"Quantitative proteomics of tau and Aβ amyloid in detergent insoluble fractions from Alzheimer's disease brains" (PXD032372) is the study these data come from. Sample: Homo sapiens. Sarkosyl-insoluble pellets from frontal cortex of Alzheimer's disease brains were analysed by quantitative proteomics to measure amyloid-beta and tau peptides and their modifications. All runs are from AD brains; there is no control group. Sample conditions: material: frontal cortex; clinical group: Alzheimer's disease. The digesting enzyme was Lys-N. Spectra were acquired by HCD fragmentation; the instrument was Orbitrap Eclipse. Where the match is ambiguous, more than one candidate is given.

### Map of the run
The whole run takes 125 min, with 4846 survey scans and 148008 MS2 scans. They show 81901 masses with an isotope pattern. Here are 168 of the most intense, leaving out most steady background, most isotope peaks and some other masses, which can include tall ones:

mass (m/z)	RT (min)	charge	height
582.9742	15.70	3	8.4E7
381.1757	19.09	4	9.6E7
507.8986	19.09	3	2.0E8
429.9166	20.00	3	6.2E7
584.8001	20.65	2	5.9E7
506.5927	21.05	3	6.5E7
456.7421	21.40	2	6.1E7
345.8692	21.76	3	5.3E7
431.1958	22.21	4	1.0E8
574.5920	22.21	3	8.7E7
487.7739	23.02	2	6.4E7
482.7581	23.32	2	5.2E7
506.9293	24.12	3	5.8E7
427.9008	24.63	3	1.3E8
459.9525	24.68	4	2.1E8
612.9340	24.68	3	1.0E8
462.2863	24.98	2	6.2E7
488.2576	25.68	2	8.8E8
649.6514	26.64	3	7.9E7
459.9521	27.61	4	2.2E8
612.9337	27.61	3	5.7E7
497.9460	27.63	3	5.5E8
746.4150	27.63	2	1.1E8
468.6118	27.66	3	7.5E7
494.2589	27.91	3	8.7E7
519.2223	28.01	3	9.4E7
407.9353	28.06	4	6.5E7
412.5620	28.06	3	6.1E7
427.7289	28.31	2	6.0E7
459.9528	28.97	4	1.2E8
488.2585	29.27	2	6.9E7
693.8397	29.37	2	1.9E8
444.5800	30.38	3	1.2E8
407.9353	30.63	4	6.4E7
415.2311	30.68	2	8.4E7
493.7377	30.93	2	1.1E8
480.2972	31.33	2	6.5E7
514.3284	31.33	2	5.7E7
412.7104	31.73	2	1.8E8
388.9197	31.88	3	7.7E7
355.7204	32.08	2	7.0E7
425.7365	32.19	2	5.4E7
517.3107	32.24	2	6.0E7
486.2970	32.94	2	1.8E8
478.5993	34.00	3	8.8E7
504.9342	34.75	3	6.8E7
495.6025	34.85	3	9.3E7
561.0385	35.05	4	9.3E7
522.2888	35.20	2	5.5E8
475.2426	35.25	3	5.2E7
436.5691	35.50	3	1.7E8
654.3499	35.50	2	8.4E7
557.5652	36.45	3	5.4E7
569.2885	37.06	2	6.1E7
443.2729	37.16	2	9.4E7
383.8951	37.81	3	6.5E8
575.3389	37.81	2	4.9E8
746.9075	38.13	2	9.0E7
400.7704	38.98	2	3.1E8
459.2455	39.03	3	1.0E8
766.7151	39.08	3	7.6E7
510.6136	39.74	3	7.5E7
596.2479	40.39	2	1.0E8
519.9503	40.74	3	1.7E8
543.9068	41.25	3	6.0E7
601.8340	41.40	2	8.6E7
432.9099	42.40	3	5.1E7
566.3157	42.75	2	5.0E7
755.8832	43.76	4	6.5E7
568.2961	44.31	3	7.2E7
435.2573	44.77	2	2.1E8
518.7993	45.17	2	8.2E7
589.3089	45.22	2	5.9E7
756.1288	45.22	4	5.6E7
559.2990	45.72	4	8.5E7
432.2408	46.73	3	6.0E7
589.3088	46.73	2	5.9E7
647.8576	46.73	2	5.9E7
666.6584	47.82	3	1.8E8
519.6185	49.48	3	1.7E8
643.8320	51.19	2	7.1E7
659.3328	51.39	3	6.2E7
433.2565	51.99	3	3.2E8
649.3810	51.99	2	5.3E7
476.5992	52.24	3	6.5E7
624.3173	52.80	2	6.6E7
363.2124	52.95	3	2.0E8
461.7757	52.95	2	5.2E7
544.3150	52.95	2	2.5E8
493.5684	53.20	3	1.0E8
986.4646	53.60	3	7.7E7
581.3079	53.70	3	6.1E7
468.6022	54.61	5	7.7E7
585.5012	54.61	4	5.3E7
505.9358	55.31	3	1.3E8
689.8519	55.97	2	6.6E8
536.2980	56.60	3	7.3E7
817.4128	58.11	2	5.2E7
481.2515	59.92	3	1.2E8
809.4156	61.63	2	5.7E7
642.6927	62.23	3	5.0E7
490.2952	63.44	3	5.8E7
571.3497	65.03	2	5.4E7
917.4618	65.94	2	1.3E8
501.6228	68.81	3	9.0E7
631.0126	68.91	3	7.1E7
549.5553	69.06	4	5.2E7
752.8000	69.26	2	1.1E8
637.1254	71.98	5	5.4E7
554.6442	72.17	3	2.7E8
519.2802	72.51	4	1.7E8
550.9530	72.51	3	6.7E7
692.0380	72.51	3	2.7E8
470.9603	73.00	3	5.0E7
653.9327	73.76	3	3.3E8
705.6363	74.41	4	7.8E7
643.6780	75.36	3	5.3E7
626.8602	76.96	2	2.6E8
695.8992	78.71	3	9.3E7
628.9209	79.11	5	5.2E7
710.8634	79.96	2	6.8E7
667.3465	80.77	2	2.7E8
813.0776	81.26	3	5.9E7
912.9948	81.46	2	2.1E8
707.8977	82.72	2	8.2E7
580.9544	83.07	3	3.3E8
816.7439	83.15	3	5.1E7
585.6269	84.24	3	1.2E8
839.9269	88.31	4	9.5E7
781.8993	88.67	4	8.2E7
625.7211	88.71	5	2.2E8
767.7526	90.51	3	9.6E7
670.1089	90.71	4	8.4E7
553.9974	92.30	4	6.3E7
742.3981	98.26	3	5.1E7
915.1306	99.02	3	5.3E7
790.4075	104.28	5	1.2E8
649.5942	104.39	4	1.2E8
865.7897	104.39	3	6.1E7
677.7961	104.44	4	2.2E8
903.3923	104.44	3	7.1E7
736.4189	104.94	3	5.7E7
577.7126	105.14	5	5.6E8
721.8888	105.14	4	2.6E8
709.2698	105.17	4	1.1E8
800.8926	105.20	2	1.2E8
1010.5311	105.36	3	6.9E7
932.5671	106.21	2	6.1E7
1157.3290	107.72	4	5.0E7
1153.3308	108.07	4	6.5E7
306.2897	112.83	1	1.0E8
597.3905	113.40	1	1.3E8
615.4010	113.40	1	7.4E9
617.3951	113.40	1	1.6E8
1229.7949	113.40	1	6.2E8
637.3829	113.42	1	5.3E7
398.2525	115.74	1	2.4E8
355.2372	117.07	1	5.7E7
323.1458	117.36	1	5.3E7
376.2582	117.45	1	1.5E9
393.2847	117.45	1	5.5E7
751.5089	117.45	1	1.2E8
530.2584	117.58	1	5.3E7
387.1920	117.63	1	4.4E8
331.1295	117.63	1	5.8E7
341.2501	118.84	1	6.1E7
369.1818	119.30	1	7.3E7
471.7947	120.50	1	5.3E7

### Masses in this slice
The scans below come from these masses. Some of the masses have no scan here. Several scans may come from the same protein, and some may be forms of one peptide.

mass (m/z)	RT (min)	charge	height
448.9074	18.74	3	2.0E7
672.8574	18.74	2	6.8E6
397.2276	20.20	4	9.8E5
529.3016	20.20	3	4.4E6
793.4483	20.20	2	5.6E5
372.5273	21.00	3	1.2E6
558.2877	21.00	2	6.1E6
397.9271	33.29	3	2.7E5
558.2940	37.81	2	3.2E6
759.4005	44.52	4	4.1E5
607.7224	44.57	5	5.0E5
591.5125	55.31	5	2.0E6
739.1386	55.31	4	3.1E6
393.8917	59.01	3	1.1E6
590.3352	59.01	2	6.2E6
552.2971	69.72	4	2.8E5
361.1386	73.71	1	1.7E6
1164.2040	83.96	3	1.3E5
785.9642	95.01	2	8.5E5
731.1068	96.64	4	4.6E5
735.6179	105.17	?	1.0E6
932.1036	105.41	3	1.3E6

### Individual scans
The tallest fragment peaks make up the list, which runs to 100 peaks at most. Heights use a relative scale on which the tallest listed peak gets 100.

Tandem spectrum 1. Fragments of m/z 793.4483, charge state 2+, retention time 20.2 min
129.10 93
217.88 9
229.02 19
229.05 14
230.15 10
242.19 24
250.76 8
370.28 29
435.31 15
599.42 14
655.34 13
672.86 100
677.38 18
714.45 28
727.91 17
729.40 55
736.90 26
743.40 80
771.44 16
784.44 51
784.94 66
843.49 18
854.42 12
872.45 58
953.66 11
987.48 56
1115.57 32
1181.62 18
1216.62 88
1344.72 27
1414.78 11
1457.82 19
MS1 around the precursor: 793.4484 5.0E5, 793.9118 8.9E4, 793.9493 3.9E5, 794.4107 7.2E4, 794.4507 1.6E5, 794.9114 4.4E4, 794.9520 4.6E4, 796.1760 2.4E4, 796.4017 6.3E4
Ranking:
1. KLKTKDEPQRETL, 99%
From: CD9 antigen (CD9, P21926)
Annotated peaks:
m/z 230.15: int KT
m/z 242.19: b2+
m/z 370.28: b3+
m/z 599.42: b5+
m/z 672.86: y11++
m/z 677.38: b11++
m/z 714.45: b6+
m/z 727.91: b12++
m/z 729.40: y12++
m/z 743.40: y6+
m/z 784.44: parent-H2O++
m/z 784.94: parent-NH3++
m/z 843.49: b7+
m/z 854.42: y7-H2O+
m/z 872.45: y7+
m/z 987.48: y8+
m/z 1115.57: y9+
m/z 1216.62: y10+
m/z 1344.72: y11+
m/z 1457.82: y12+

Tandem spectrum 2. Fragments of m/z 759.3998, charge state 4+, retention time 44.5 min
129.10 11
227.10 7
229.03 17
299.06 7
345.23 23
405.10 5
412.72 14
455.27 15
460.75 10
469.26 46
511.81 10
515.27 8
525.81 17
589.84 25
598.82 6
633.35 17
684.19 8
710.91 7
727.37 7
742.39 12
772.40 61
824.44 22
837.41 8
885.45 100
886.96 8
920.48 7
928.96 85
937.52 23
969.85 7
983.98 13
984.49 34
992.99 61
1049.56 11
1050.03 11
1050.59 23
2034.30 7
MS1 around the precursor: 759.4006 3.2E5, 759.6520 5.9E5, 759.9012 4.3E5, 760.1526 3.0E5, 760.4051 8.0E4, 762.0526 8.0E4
Ranking:
1. KPRPSSGNLLQSPEPSYGPARPRQQSLS, 90%
From: Ras/Rap GTPase-activating protein SynGAP (SYNGAP1, Q96PV0)
Annotated peaks:
m/z 227.10: int PE
m/z 412.72: b8++
m/z 460.75: b9-NH3++
m/z 469.26: b9++
m/z 515.27: y14+++
m/z 525.81: b10++
m/z 589.84: b11++
m/z 598.82: y11++
m/z 633.35: b12++
m/z 727.37: y27++++
m/z 772.40: y14++
m/z 824.44: b8+
m/z 885.45: y16++
m/z 920.48: b9-NH3+
m/z 928.96: y17++
m/z 937.52: b9+
m/z 983.98: y18-H2O++
m/z 984.49: y18-NH3++
m/z 992.99: y18++
m/z 1050.59: b10+

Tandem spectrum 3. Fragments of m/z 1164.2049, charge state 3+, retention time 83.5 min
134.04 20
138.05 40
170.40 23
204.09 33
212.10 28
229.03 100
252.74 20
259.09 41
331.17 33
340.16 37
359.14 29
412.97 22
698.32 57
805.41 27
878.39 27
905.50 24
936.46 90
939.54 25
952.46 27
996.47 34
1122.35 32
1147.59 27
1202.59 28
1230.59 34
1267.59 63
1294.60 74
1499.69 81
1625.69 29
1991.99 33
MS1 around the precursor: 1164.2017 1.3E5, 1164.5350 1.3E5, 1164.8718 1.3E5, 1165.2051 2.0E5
Ranking: no peptide assigned

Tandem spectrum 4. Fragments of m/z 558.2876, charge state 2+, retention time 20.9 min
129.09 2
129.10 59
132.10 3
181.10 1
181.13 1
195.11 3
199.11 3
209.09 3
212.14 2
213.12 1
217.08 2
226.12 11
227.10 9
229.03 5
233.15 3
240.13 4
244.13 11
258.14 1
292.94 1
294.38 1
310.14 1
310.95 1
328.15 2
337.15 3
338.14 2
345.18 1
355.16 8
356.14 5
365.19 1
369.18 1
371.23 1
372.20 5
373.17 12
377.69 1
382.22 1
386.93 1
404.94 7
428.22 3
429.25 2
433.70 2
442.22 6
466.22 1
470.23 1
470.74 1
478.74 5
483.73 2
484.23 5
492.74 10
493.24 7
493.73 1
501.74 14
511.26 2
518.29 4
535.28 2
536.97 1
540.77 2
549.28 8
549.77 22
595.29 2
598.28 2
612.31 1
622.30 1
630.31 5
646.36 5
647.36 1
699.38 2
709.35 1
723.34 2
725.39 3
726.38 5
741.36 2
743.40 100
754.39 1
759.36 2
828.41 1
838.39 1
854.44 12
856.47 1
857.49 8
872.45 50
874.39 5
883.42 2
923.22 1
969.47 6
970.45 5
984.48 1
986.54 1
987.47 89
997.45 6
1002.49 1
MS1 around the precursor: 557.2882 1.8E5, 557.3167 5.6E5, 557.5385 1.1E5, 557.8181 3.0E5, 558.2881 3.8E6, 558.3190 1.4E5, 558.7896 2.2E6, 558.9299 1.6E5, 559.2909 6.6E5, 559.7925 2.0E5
Against scan 1, this peptide measures about 470.32 Da lighter. The peaks in common include scan 1's y6+, y7+ and y8+. Moved by the same mass, divided by the ion's charge: that scan's b6+ to 244.13 (b2+ here), b7+ to 373.17 (b3+ here), b11++ to 442.22 (b7++ here), b12++ to 492.74 (b8++ here).
Ranking:
1. KDEPQRETL, 99%
From: CD9 antigen (CD9, P21926)
Annotated peaks:
m/z 132.10: y1+
m/z 226.12: b2-H2O+
m/z 227.10: b2-NH3+
m/z 233.15: y2+
m/z 244.13: b2+
m/z 345.18: a3+
m/z 355.16: b3-H2O+
m/z 356.14: b3-NH3+
m/z 369.18: b6-NH3++
m/z 372.20: y6++
m/z 373.17: b3+
m/z 377.69: b6++
m/z 382.22: int PQR
m/z 433.70: b7-NH3++
m/z 442.22: b7++
m/z 483.73: b8-H2O++
m/z 484.23: b8-NH3++
m/z 492.74: b8++
m/z 511.26: int EPQR
m/z 518.29: y4+
m/z 549.28: parent-H2O++
m/z 549.77: parent-NH3++
m/z 598.28: b5+
m/z 612.31: int PQRET
m/z 725.39: y6-H2O+
m/z 726.38: y6-NH3+
m/z 743.40: y6+
m/z 854.44: y7-H2O+
m/z 872.45: y7+
m/z 883.42: b7+
m/z 969.47: y8-H2O+
m/z 984.48: b8+
m/z 987.47: y8+

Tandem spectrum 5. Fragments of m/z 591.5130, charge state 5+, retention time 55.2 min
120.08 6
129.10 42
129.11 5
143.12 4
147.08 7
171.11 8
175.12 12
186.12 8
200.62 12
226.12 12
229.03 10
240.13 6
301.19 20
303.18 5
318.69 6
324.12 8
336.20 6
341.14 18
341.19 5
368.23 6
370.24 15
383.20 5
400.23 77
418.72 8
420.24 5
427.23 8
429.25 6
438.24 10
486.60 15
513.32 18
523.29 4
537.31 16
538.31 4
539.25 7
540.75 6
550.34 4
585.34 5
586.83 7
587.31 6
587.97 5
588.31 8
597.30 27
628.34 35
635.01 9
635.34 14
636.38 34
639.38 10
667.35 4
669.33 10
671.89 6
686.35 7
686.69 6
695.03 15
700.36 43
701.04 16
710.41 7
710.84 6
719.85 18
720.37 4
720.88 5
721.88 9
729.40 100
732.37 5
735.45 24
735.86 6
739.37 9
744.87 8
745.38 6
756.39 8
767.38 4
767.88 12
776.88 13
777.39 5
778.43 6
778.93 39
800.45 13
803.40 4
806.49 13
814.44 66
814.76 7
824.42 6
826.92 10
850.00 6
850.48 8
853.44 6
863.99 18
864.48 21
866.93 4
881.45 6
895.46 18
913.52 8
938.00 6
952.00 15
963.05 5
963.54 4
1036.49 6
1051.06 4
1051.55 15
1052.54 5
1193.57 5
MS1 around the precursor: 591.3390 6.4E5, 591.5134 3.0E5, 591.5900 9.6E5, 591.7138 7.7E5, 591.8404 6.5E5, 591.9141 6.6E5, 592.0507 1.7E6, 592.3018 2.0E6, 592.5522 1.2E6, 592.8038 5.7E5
Ranking:
1. KQLPTAAPDKTEVTGDHIPTPQDLPQR, 99%
From: cAMP-regulated phosphoprotein 19 (ARPP19, P56211)
Annotated peaks:
m/z 120.08: b2-H2O++
m/z 129.11: imm R
m/z 175.12: y1+
m/z 200.62: y3++
m/z 240.13: b2-NH3+
m/z 303.18: y2+
m/z 370.24: b3+
m/z 383.20: y3-NH3+
m/z 400.23: y3+
m/z 418.72: y7-NH3++
m/z 427.23: y7++
m/z 513.32: y4+
m/z 539.25: int PTPQD
m/z 550.34: b5-H2O+
m/z 597.30: b17+++
m/z 628.34: y5+
m/z 635.01: b18+++
m/z 635.34: b18+++ isotope
m/z 639.38: b6+
m/z 667.35: b19+++
m/z 701.04: b20+++
m/z 710.41: b7+
m/z 739.37: y6-NH3+
m/z 826.92: b16++
m/z 895.46: b17++
m/z 952.00: b18++
m/z 1051.06: b20++
m/z 1051.55: y9+
Likely co-fragmented peptide: KVRGVDRTPYLGDVAVVVHPGK, charge 4, m/z 591.34; its peaks: y3+ 301.19, y4+ 438.24, y5+ 537.31, y6+ 636.38, y7+ 735.45, y8+ 806.49

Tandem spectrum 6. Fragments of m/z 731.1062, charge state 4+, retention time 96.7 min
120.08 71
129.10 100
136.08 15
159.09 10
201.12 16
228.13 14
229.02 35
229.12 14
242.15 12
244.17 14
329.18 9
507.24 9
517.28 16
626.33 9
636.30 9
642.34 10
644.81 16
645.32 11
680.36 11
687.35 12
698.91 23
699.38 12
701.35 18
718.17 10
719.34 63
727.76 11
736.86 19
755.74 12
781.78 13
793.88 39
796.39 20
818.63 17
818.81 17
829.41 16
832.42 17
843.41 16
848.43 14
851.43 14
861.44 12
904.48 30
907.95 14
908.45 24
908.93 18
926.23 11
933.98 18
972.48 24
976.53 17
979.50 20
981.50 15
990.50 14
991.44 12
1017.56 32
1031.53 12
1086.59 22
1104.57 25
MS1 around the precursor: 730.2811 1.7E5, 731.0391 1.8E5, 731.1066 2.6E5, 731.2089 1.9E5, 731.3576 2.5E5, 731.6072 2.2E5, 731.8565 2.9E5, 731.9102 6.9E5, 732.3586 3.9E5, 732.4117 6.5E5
Ranking:
1. KAIHYALNC[Carbamidomethyl]C[Carbamidomethyl]GLAGGVEQFISDIC[Carbamidomethyl]PK, 90%
From: CD9 antigen (CD9, P21926)
Annotated peaks:
m/z 120.08: imm F
m/z 129.10: y1-H2O+
m/z 136.08: imm Y
m/z 242.15: int GLA
m/z 244.17: y2+
m/z 517.28: y4+
m/z 644.81: b11++
m/z 701.35: b12++
m/z 719.34: y6+
m/z 736.86: b13++
m/z 793.88: b15++
m/z 832.42: y7+
m/z 843.41: b16++
m/z 907.95: b17++
m/z 908.45: b17++ isotope
m/z 979.50: y8+

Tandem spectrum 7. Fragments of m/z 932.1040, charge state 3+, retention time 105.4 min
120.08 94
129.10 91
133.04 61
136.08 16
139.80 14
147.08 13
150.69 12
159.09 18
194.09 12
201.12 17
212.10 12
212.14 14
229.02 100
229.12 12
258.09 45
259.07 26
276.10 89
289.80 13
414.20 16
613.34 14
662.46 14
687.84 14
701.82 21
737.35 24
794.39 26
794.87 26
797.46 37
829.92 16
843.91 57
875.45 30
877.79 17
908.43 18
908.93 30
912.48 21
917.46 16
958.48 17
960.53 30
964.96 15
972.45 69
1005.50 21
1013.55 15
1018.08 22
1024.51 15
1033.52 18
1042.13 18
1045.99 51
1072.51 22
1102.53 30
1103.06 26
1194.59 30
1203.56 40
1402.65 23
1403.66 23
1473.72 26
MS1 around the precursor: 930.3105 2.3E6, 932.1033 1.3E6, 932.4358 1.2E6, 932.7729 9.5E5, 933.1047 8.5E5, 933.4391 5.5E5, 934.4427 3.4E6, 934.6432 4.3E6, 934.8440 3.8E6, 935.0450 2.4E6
Ranking:
1. KAIHYALN[Deamidated]C[Carbamidomethyl]C[Carbamidomethyl]GLAGGVEQFISDIC[Carbamidomethyl]P, 98%
From: CD9 antigen (CD9, P21926)
Annotated peaks:
m/z 120.08: imm F
m/z 133.04: imm C(cam)
m/z 136.08: imm Y
m/z 201.12: int IS
m/z 229.12: int LN[Deamidated]
m/z 258.09: y2-H2O+
m/z 276.10: y2+
m/z 414.20: int GVEQ
m/z 613.34: b5+
m/z 701.82: b12++
m/z 737.35: b13++
m/z 794.39: b15++
m/z 797.46: b7+
m/z 843.91: b16++
m/z 908.43: b17++
m/z 908.93: b17++ isotope
m/z 912.48: b8+
m/z 972.45: b18++
m/z 1045.99: b19++
m/z 1072.51: b9+
m/z 1102.53: b20++
m/z 1203.56: b22++
m/z 1402.65: b12+
m/z 1403.66: b12+ isotope
m/z 1473.72: b13+

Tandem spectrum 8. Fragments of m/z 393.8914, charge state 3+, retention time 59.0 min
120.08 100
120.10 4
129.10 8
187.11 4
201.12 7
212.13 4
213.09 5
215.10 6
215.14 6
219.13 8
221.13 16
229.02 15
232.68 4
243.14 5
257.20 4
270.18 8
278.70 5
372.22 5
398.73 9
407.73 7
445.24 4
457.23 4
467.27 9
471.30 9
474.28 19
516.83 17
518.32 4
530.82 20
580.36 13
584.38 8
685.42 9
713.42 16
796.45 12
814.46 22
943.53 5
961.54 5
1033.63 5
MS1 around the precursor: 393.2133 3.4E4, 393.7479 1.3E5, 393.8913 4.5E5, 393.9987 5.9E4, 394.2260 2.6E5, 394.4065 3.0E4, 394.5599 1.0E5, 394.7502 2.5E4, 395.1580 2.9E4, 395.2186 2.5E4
Ranking:
1. KKDVLETFTV, 99%
From: CD9 antigen (CD9, P21926)
Annotated peaks:
m/z 120.08: imm F
m/z 120.10: b2-H2O++
m/z 129.10: b2++
m/z 187.11: int DV-CO
m/z 201.12: y2-H2O+
m/z 215.10: int DV
m/z 219.13: y2+
m/z 257.20: b2+
m/z 372.22: b3+
m/z 398.73: b7-H2O++
m/z 407.73: b7++
m/z 471.30: b4+
m/z 584.38: b5+
m/z 685.42: a6+
m/z 713.42: b6+
m/z 796.45: b7-H2O+
m/z 814.46: b7+
m/z 943.53: b8-H2O+
m/z 961.54: b8+

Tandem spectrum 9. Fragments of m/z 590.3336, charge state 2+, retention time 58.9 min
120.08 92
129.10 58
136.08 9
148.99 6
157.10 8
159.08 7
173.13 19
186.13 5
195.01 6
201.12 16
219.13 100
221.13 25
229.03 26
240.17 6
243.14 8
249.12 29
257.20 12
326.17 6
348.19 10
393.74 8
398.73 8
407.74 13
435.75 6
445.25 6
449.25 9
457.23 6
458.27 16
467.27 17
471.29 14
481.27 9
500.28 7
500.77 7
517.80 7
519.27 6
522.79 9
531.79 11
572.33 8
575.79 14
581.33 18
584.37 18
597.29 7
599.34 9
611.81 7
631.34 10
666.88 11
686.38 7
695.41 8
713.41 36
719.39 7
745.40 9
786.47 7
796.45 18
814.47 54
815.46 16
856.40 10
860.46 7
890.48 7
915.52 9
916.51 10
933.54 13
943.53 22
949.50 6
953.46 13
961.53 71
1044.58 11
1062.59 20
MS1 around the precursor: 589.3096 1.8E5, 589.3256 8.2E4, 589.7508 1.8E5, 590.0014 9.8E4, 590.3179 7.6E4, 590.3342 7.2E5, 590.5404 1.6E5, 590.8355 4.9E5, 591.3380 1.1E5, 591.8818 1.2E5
Same neutral mass as scan 8, at another charge and at about the same time. The peaks in common include that scan's b2+, b4+, b5+, b6+, b7+, b7++, b8+ and y2+.
Ranking:
1. KKDVLETFTV, 99%
From: CD9 antigen (CD9, P21926)
Annotated peaks:
m/z 120.08: imm F
m/z 201.12: y2-H2O+
m/z 219.13: y2+
m/z 221.13: int TF-CO
m/z 240.17: b2-NH3+
m/z 243.14: int LE
m/z 249.12: int TF
m/z 257.20: b2+
m/z 348.19: y3-H2O+
m/z 398.73: b7-H2O++
m/z 407.74: b7++
m/z 457.23: int DVLE
m/z 471.29: b4+
m/z 481.27: b8++
m/z 522.79: b9-H2O++
m/z 531.79: b9++
m/z 581.33: parent-H2O++
m/z 584.37: b5+
m/z 695.41: b6-H2O+
m/z 713.41: b6+
m/z 786.47: a7+
m/z 796.45: b7-H2O+
m/z 814.47: b7+
m/z 933.54: a8+
m/z 943.53: b8-H2O+
m/z 961.53: b8+
m/z 1044.58: b9-H2O+
m/z 1062.59: b9+

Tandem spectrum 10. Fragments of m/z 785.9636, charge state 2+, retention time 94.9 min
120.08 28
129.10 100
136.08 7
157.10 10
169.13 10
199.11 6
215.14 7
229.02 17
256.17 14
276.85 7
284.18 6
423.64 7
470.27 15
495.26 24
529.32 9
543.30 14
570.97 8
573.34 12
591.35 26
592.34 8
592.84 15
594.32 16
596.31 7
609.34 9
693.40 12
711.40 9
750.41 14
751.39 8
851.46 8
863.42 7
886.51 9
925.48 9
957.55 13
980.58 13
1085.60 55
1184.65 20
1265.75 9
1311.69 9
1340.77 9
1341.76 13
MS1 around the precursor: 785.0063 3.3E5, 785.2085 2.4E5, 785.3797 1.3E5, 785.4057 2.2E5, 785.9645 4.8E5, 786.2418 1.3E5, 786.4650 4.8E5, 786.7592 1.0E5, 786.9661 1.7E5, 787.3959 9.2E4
Ranking:
1. KFTITPPTAQVVGVL, 90%
From: F-actin-capping protein subunit alpha-1 (CAPZA1, P52907)
Annotated peaks:
m/z 120.08: imm F
m/z 256.17: int VVG
m/z 470.27: b9-H2O++
m/z 495.26: int PPTAQ
m/z 543.30: b10++
m/z 573.34: b5-H2O+
m/z 591.35: b5+
m/z 592.84: b11++
m/z 594.32: int PPTAQV
m/z 886.51: b8+
m/z 957.55: b9+
m/z 980.58: y10+
m/z 1085.60: b10+
m/z 1184.65: b11+
m/z 1265.75: b12-H2O+
m/z 1340.77: b13+

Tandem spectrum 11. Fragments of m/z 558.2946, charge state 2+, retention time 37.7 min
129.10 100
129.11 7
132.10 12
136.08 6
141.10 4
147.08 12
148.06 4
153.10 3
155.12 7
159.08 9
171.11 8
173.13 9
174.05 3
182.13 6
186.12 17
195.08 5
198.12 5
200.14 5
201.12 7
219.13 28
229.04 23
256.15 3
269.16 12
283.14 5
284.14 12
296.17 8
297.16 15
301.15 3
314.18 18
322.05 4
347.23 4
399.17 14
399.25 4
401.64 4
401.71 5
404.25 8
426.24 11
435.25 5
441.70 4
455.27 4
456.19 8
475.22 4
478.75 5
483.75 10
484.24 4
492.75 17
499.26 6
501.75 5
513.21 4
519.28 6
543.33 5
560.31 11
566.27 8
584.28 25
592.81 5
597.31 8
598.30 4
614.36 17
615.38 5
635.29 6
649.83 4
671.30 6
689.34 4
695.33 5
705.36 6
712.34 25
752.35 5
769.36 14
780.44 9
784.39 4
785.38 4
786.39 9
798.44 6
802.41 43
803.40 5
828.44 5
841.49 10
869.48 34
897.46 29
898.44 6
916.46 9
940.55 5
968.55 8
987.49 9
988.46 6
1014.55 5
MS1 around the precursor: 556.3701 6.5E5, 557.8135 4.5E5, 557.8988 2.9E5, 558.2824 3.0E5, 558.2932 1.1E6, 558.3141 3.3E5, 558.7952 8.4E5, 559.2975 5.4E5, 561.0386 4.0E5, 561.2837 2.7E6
Ranking:
1. KANPWDGKSL, 99%
From: Aflatoxin B1 aldehyde reductase member 2 (AKR7A2, O43488)
Annotated peaks:
m/z 132.10: y1+
m/z 182.13: b2-H2O+
m/z 200.14: b2+
m/z 201.12: y2-H2O+
m/z 219.13: y2+
m/z 283.14: int ANP
m/z 296.17: b3-H2O+
m/z 297.16: b3-NH3+
m/z 301.15: int DGK
m/z 314.18: b3+
m/z 347.23: y3+
m/z 399.17: int PWD
m/z 401.71: y7++
m/z 404.25: y4+
m/z 456.19: int PWDG
m/z 483.75: b9-H2O++
m/z 492.75: b9++
m/z 513.21: int NPWD
m/z 519.28: y5+
m/z 584.28: int PWDGK
m/z 597.31: b5+
m/z 705.36: y6+
m/z 712.34: b6+
m/z 769.36: b7+
m/z 784.39: y7-H2O+
m/z 785.38: y7-NH3+
m/z 802.41: y7+
m/z 897.46: b8+
m/z 898.44: y8-H2O+
m/z 987.49: y9+

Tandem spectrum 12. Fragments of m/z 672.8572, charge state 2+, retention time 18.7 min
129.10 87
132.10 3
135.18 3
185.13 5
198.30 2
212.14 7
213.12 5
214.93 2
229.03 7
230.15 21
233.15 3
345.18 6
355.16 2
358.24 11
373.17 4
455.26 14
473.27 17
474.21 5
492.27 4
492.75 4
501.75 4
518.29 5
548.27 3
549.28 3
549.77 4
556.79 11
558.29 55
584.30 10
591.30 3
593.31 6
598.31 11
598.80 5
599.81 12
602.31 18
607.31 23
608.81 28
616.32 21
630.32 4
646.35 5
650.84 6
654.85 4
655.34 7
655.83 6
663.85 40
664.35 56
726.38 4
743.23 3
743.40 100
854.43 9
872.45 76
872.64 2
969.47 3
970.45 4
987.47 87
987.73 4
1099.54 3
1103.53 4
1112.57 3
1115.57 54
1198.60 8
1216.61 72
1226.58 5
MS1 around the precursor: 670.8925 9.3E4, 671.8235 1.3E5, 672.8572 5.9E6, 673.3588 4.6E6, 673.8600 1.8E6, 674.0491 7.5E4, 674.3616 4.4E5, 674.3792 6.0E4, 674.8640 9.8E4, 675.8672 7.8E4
Compared with scan 4, this peptide measures about 229.14 Da heavier. Recurring here: that scan's y1+, y2+, y4+, y6+, y7+ and y8+. Shifted by that mass, divided by the ion's charge: scan 4's b2+ to 473.27 (b4+ here), b3+ to 602.31 (b5+ here), b6++ to 492.27 (b8++ here), b7+ to 1112.57 (b9+ here), b7++ to 556.79 (b9++ here).
Ranking:
1. KTKDEPQRETL, 99%
From: CD9 antigen (CD9, P21926)
Annotated peaks:
m/z 132.10: y1+
m/z 212.14: b2-H2O+
m/z 213.12: b2-NH3+
m/z 230.15: b2+
m/z 233.15: y2+
m/z 345.18: int TKD
m/z 355.16: int EPQ
m/z 358.24: b3+
m/z 373.17: int KDE
m/z 455.26: b4-H2O+
m/z 473.27: b4+
m/z 492.27: b8++
m/z 518.29: y4+
m/z 548.27: b9-NH3++
m/z 549.28: y9-H2O++
m/z 549.77: y9-NH3++
m/z 556.79: b9++
m/z 558.29: y9++
m/z 584.30: b5-H2O+
m/z 598.31: b10-H2O++
m/z 598.80: b10-NH3++
m/z 599.81: y10-H2O++
m/z 602.31: b5+
m/z 607.31: b10++
m/z 608.81: y10++
m/z 646.35: y5+
m/z 663.85: parent-H2O++
m/z 664.35: parent-NH3++
m/z 726.38: y6-NH3+
m/z 743.40: y6+
m/z 854.43: y7-H2O+
m/z 872.45: y7+
m/z 970.45: y8-NH3+
m/z 987.47: y8+
m/z 1112.57: b9+
m/z 1115.57: y9+
m/z 1198.60: y10-H2O+
m/z 1216.61: y10+

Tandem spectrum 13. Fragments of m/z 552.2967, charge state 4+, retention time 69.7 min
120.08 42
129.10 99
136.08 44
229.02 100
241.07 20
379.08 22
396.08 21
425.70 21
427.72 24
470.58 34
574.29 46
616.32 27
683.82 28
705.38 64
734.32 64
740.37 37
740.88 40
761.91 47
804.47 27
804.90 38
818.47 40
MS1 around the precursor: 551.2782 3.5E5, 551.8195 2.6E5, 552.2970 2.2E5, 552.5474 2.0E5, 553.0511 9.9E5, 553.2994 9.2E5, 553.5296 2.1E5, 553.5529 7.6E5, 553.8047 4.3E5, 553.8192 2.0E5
Ranking:
1. KKDLLEIDRFTIC[Carbamidomethyl]GNRID, 90%
From: Transmembrane anterior posterior transformation protein 1 homolog (TAPT1, Q6NXT6)
Annotated peaks:
m/z 120.08: imm F
m/z 129.10: b2++
m/z 574.29: y5+
m/z 683.82: y11++
m/z 734.32: y6+
m/z 740.37: y12++
m/z 740.88: y12++ isotope
m/z 804.90: y13++

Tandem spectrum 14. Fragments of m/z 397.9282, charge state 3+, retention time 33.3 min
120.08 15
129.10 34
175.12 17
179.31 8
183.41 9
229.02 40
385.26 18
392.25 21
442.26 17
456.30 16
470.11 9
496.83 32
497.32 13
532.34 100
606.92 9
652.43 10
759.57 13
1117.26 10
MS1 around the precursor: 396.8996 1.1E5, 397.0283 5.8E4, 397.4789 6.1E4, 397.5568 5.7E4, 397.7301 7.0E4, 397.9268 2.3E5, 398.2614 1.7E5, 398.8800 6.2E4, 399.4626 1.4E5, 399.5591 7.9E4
Ranking:
1. KAARLPVAPLR, 99%
From: Complement C1s subcomponent (C1S, P09871)
Annotated peaks:
m/z 175.12: y1+
m/z 385.26: y3+
m/z 392.25: parent-NH3+++
m/z 456.30: y4+
m/z 496.83: y9++
m/z 532.34: y10++
m/z 652.43: y6+

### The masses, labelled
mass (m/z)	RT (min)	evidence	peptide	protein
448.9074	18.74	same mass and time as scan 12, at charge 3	KTKDEPQRETL	CD9
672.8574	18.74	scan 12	KTKDEPQRETL	CD9
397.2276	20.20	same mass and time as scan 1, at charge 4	KLKTKDEPQRETL	CD9
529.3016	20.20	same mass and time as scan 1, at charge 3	KLKTKDEPQRETL	CD9
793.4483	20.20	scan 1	KLKTKDEPQRETL	CD9
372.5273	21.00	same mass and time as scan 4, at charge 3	KDEPQRETL	CD9
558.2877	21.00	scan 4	KDEPQRETL	CD9
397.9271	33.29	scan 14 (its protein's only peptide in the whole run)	KAARLPVAPLR	C1S (rests on one peptide)
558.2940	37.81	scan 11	KANPWDGKSL	AKR7A2
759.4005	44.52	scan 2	KPRPSSGNLLQSPEPSYGPARPRQQSLS	SYNGAP1
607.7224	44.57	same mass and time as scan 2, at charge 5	KPRPSSGNLLQSPEPSYGPARPRQQSLS	SYNGAP1
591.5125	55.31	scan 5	KQLPTAAPDKTEVTGDHIPTPQDLPQR	ARPP19
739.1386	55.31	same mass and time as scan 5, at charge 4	KQLPTAAPDKTEVTGDHIPTPQDLPQR	ARPP19
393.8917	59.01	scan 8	KKDVLETFTV	CD9
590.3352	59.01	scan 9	KKDVLETFTV	CD9
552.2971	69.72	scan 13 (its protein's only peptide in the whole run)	KKDLLEIDRFTIC[Carbamidomethyl]GNRID	TAPT1 (rests on one peptide)
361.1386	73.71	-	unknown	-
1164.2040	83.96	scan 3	unknown	-
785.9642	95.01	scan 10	KFTITPPTAQVVGVL	CAPZA1
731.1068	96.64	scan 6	KAIHYALNC[Carbamidomethyl]C[Carbamidomethyl]GLAGGVEQFISDIC[Carbamidomethyl]PK	CD9
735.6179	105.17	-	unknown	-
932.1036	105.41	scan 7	KAIHYALN[Deamidated]C[Carbamidomethyl]C[Carbamidomethyl]GLAGGVEQFISDIC[Carbamidomethyl]P	CD9

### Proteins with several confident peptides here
- Scans 1, 4, 6, 7, 8, 9 and 12: 6 peptides of CD9 antigen (CD9, P21926). These scans cover residues 131-178 of its 228 residues.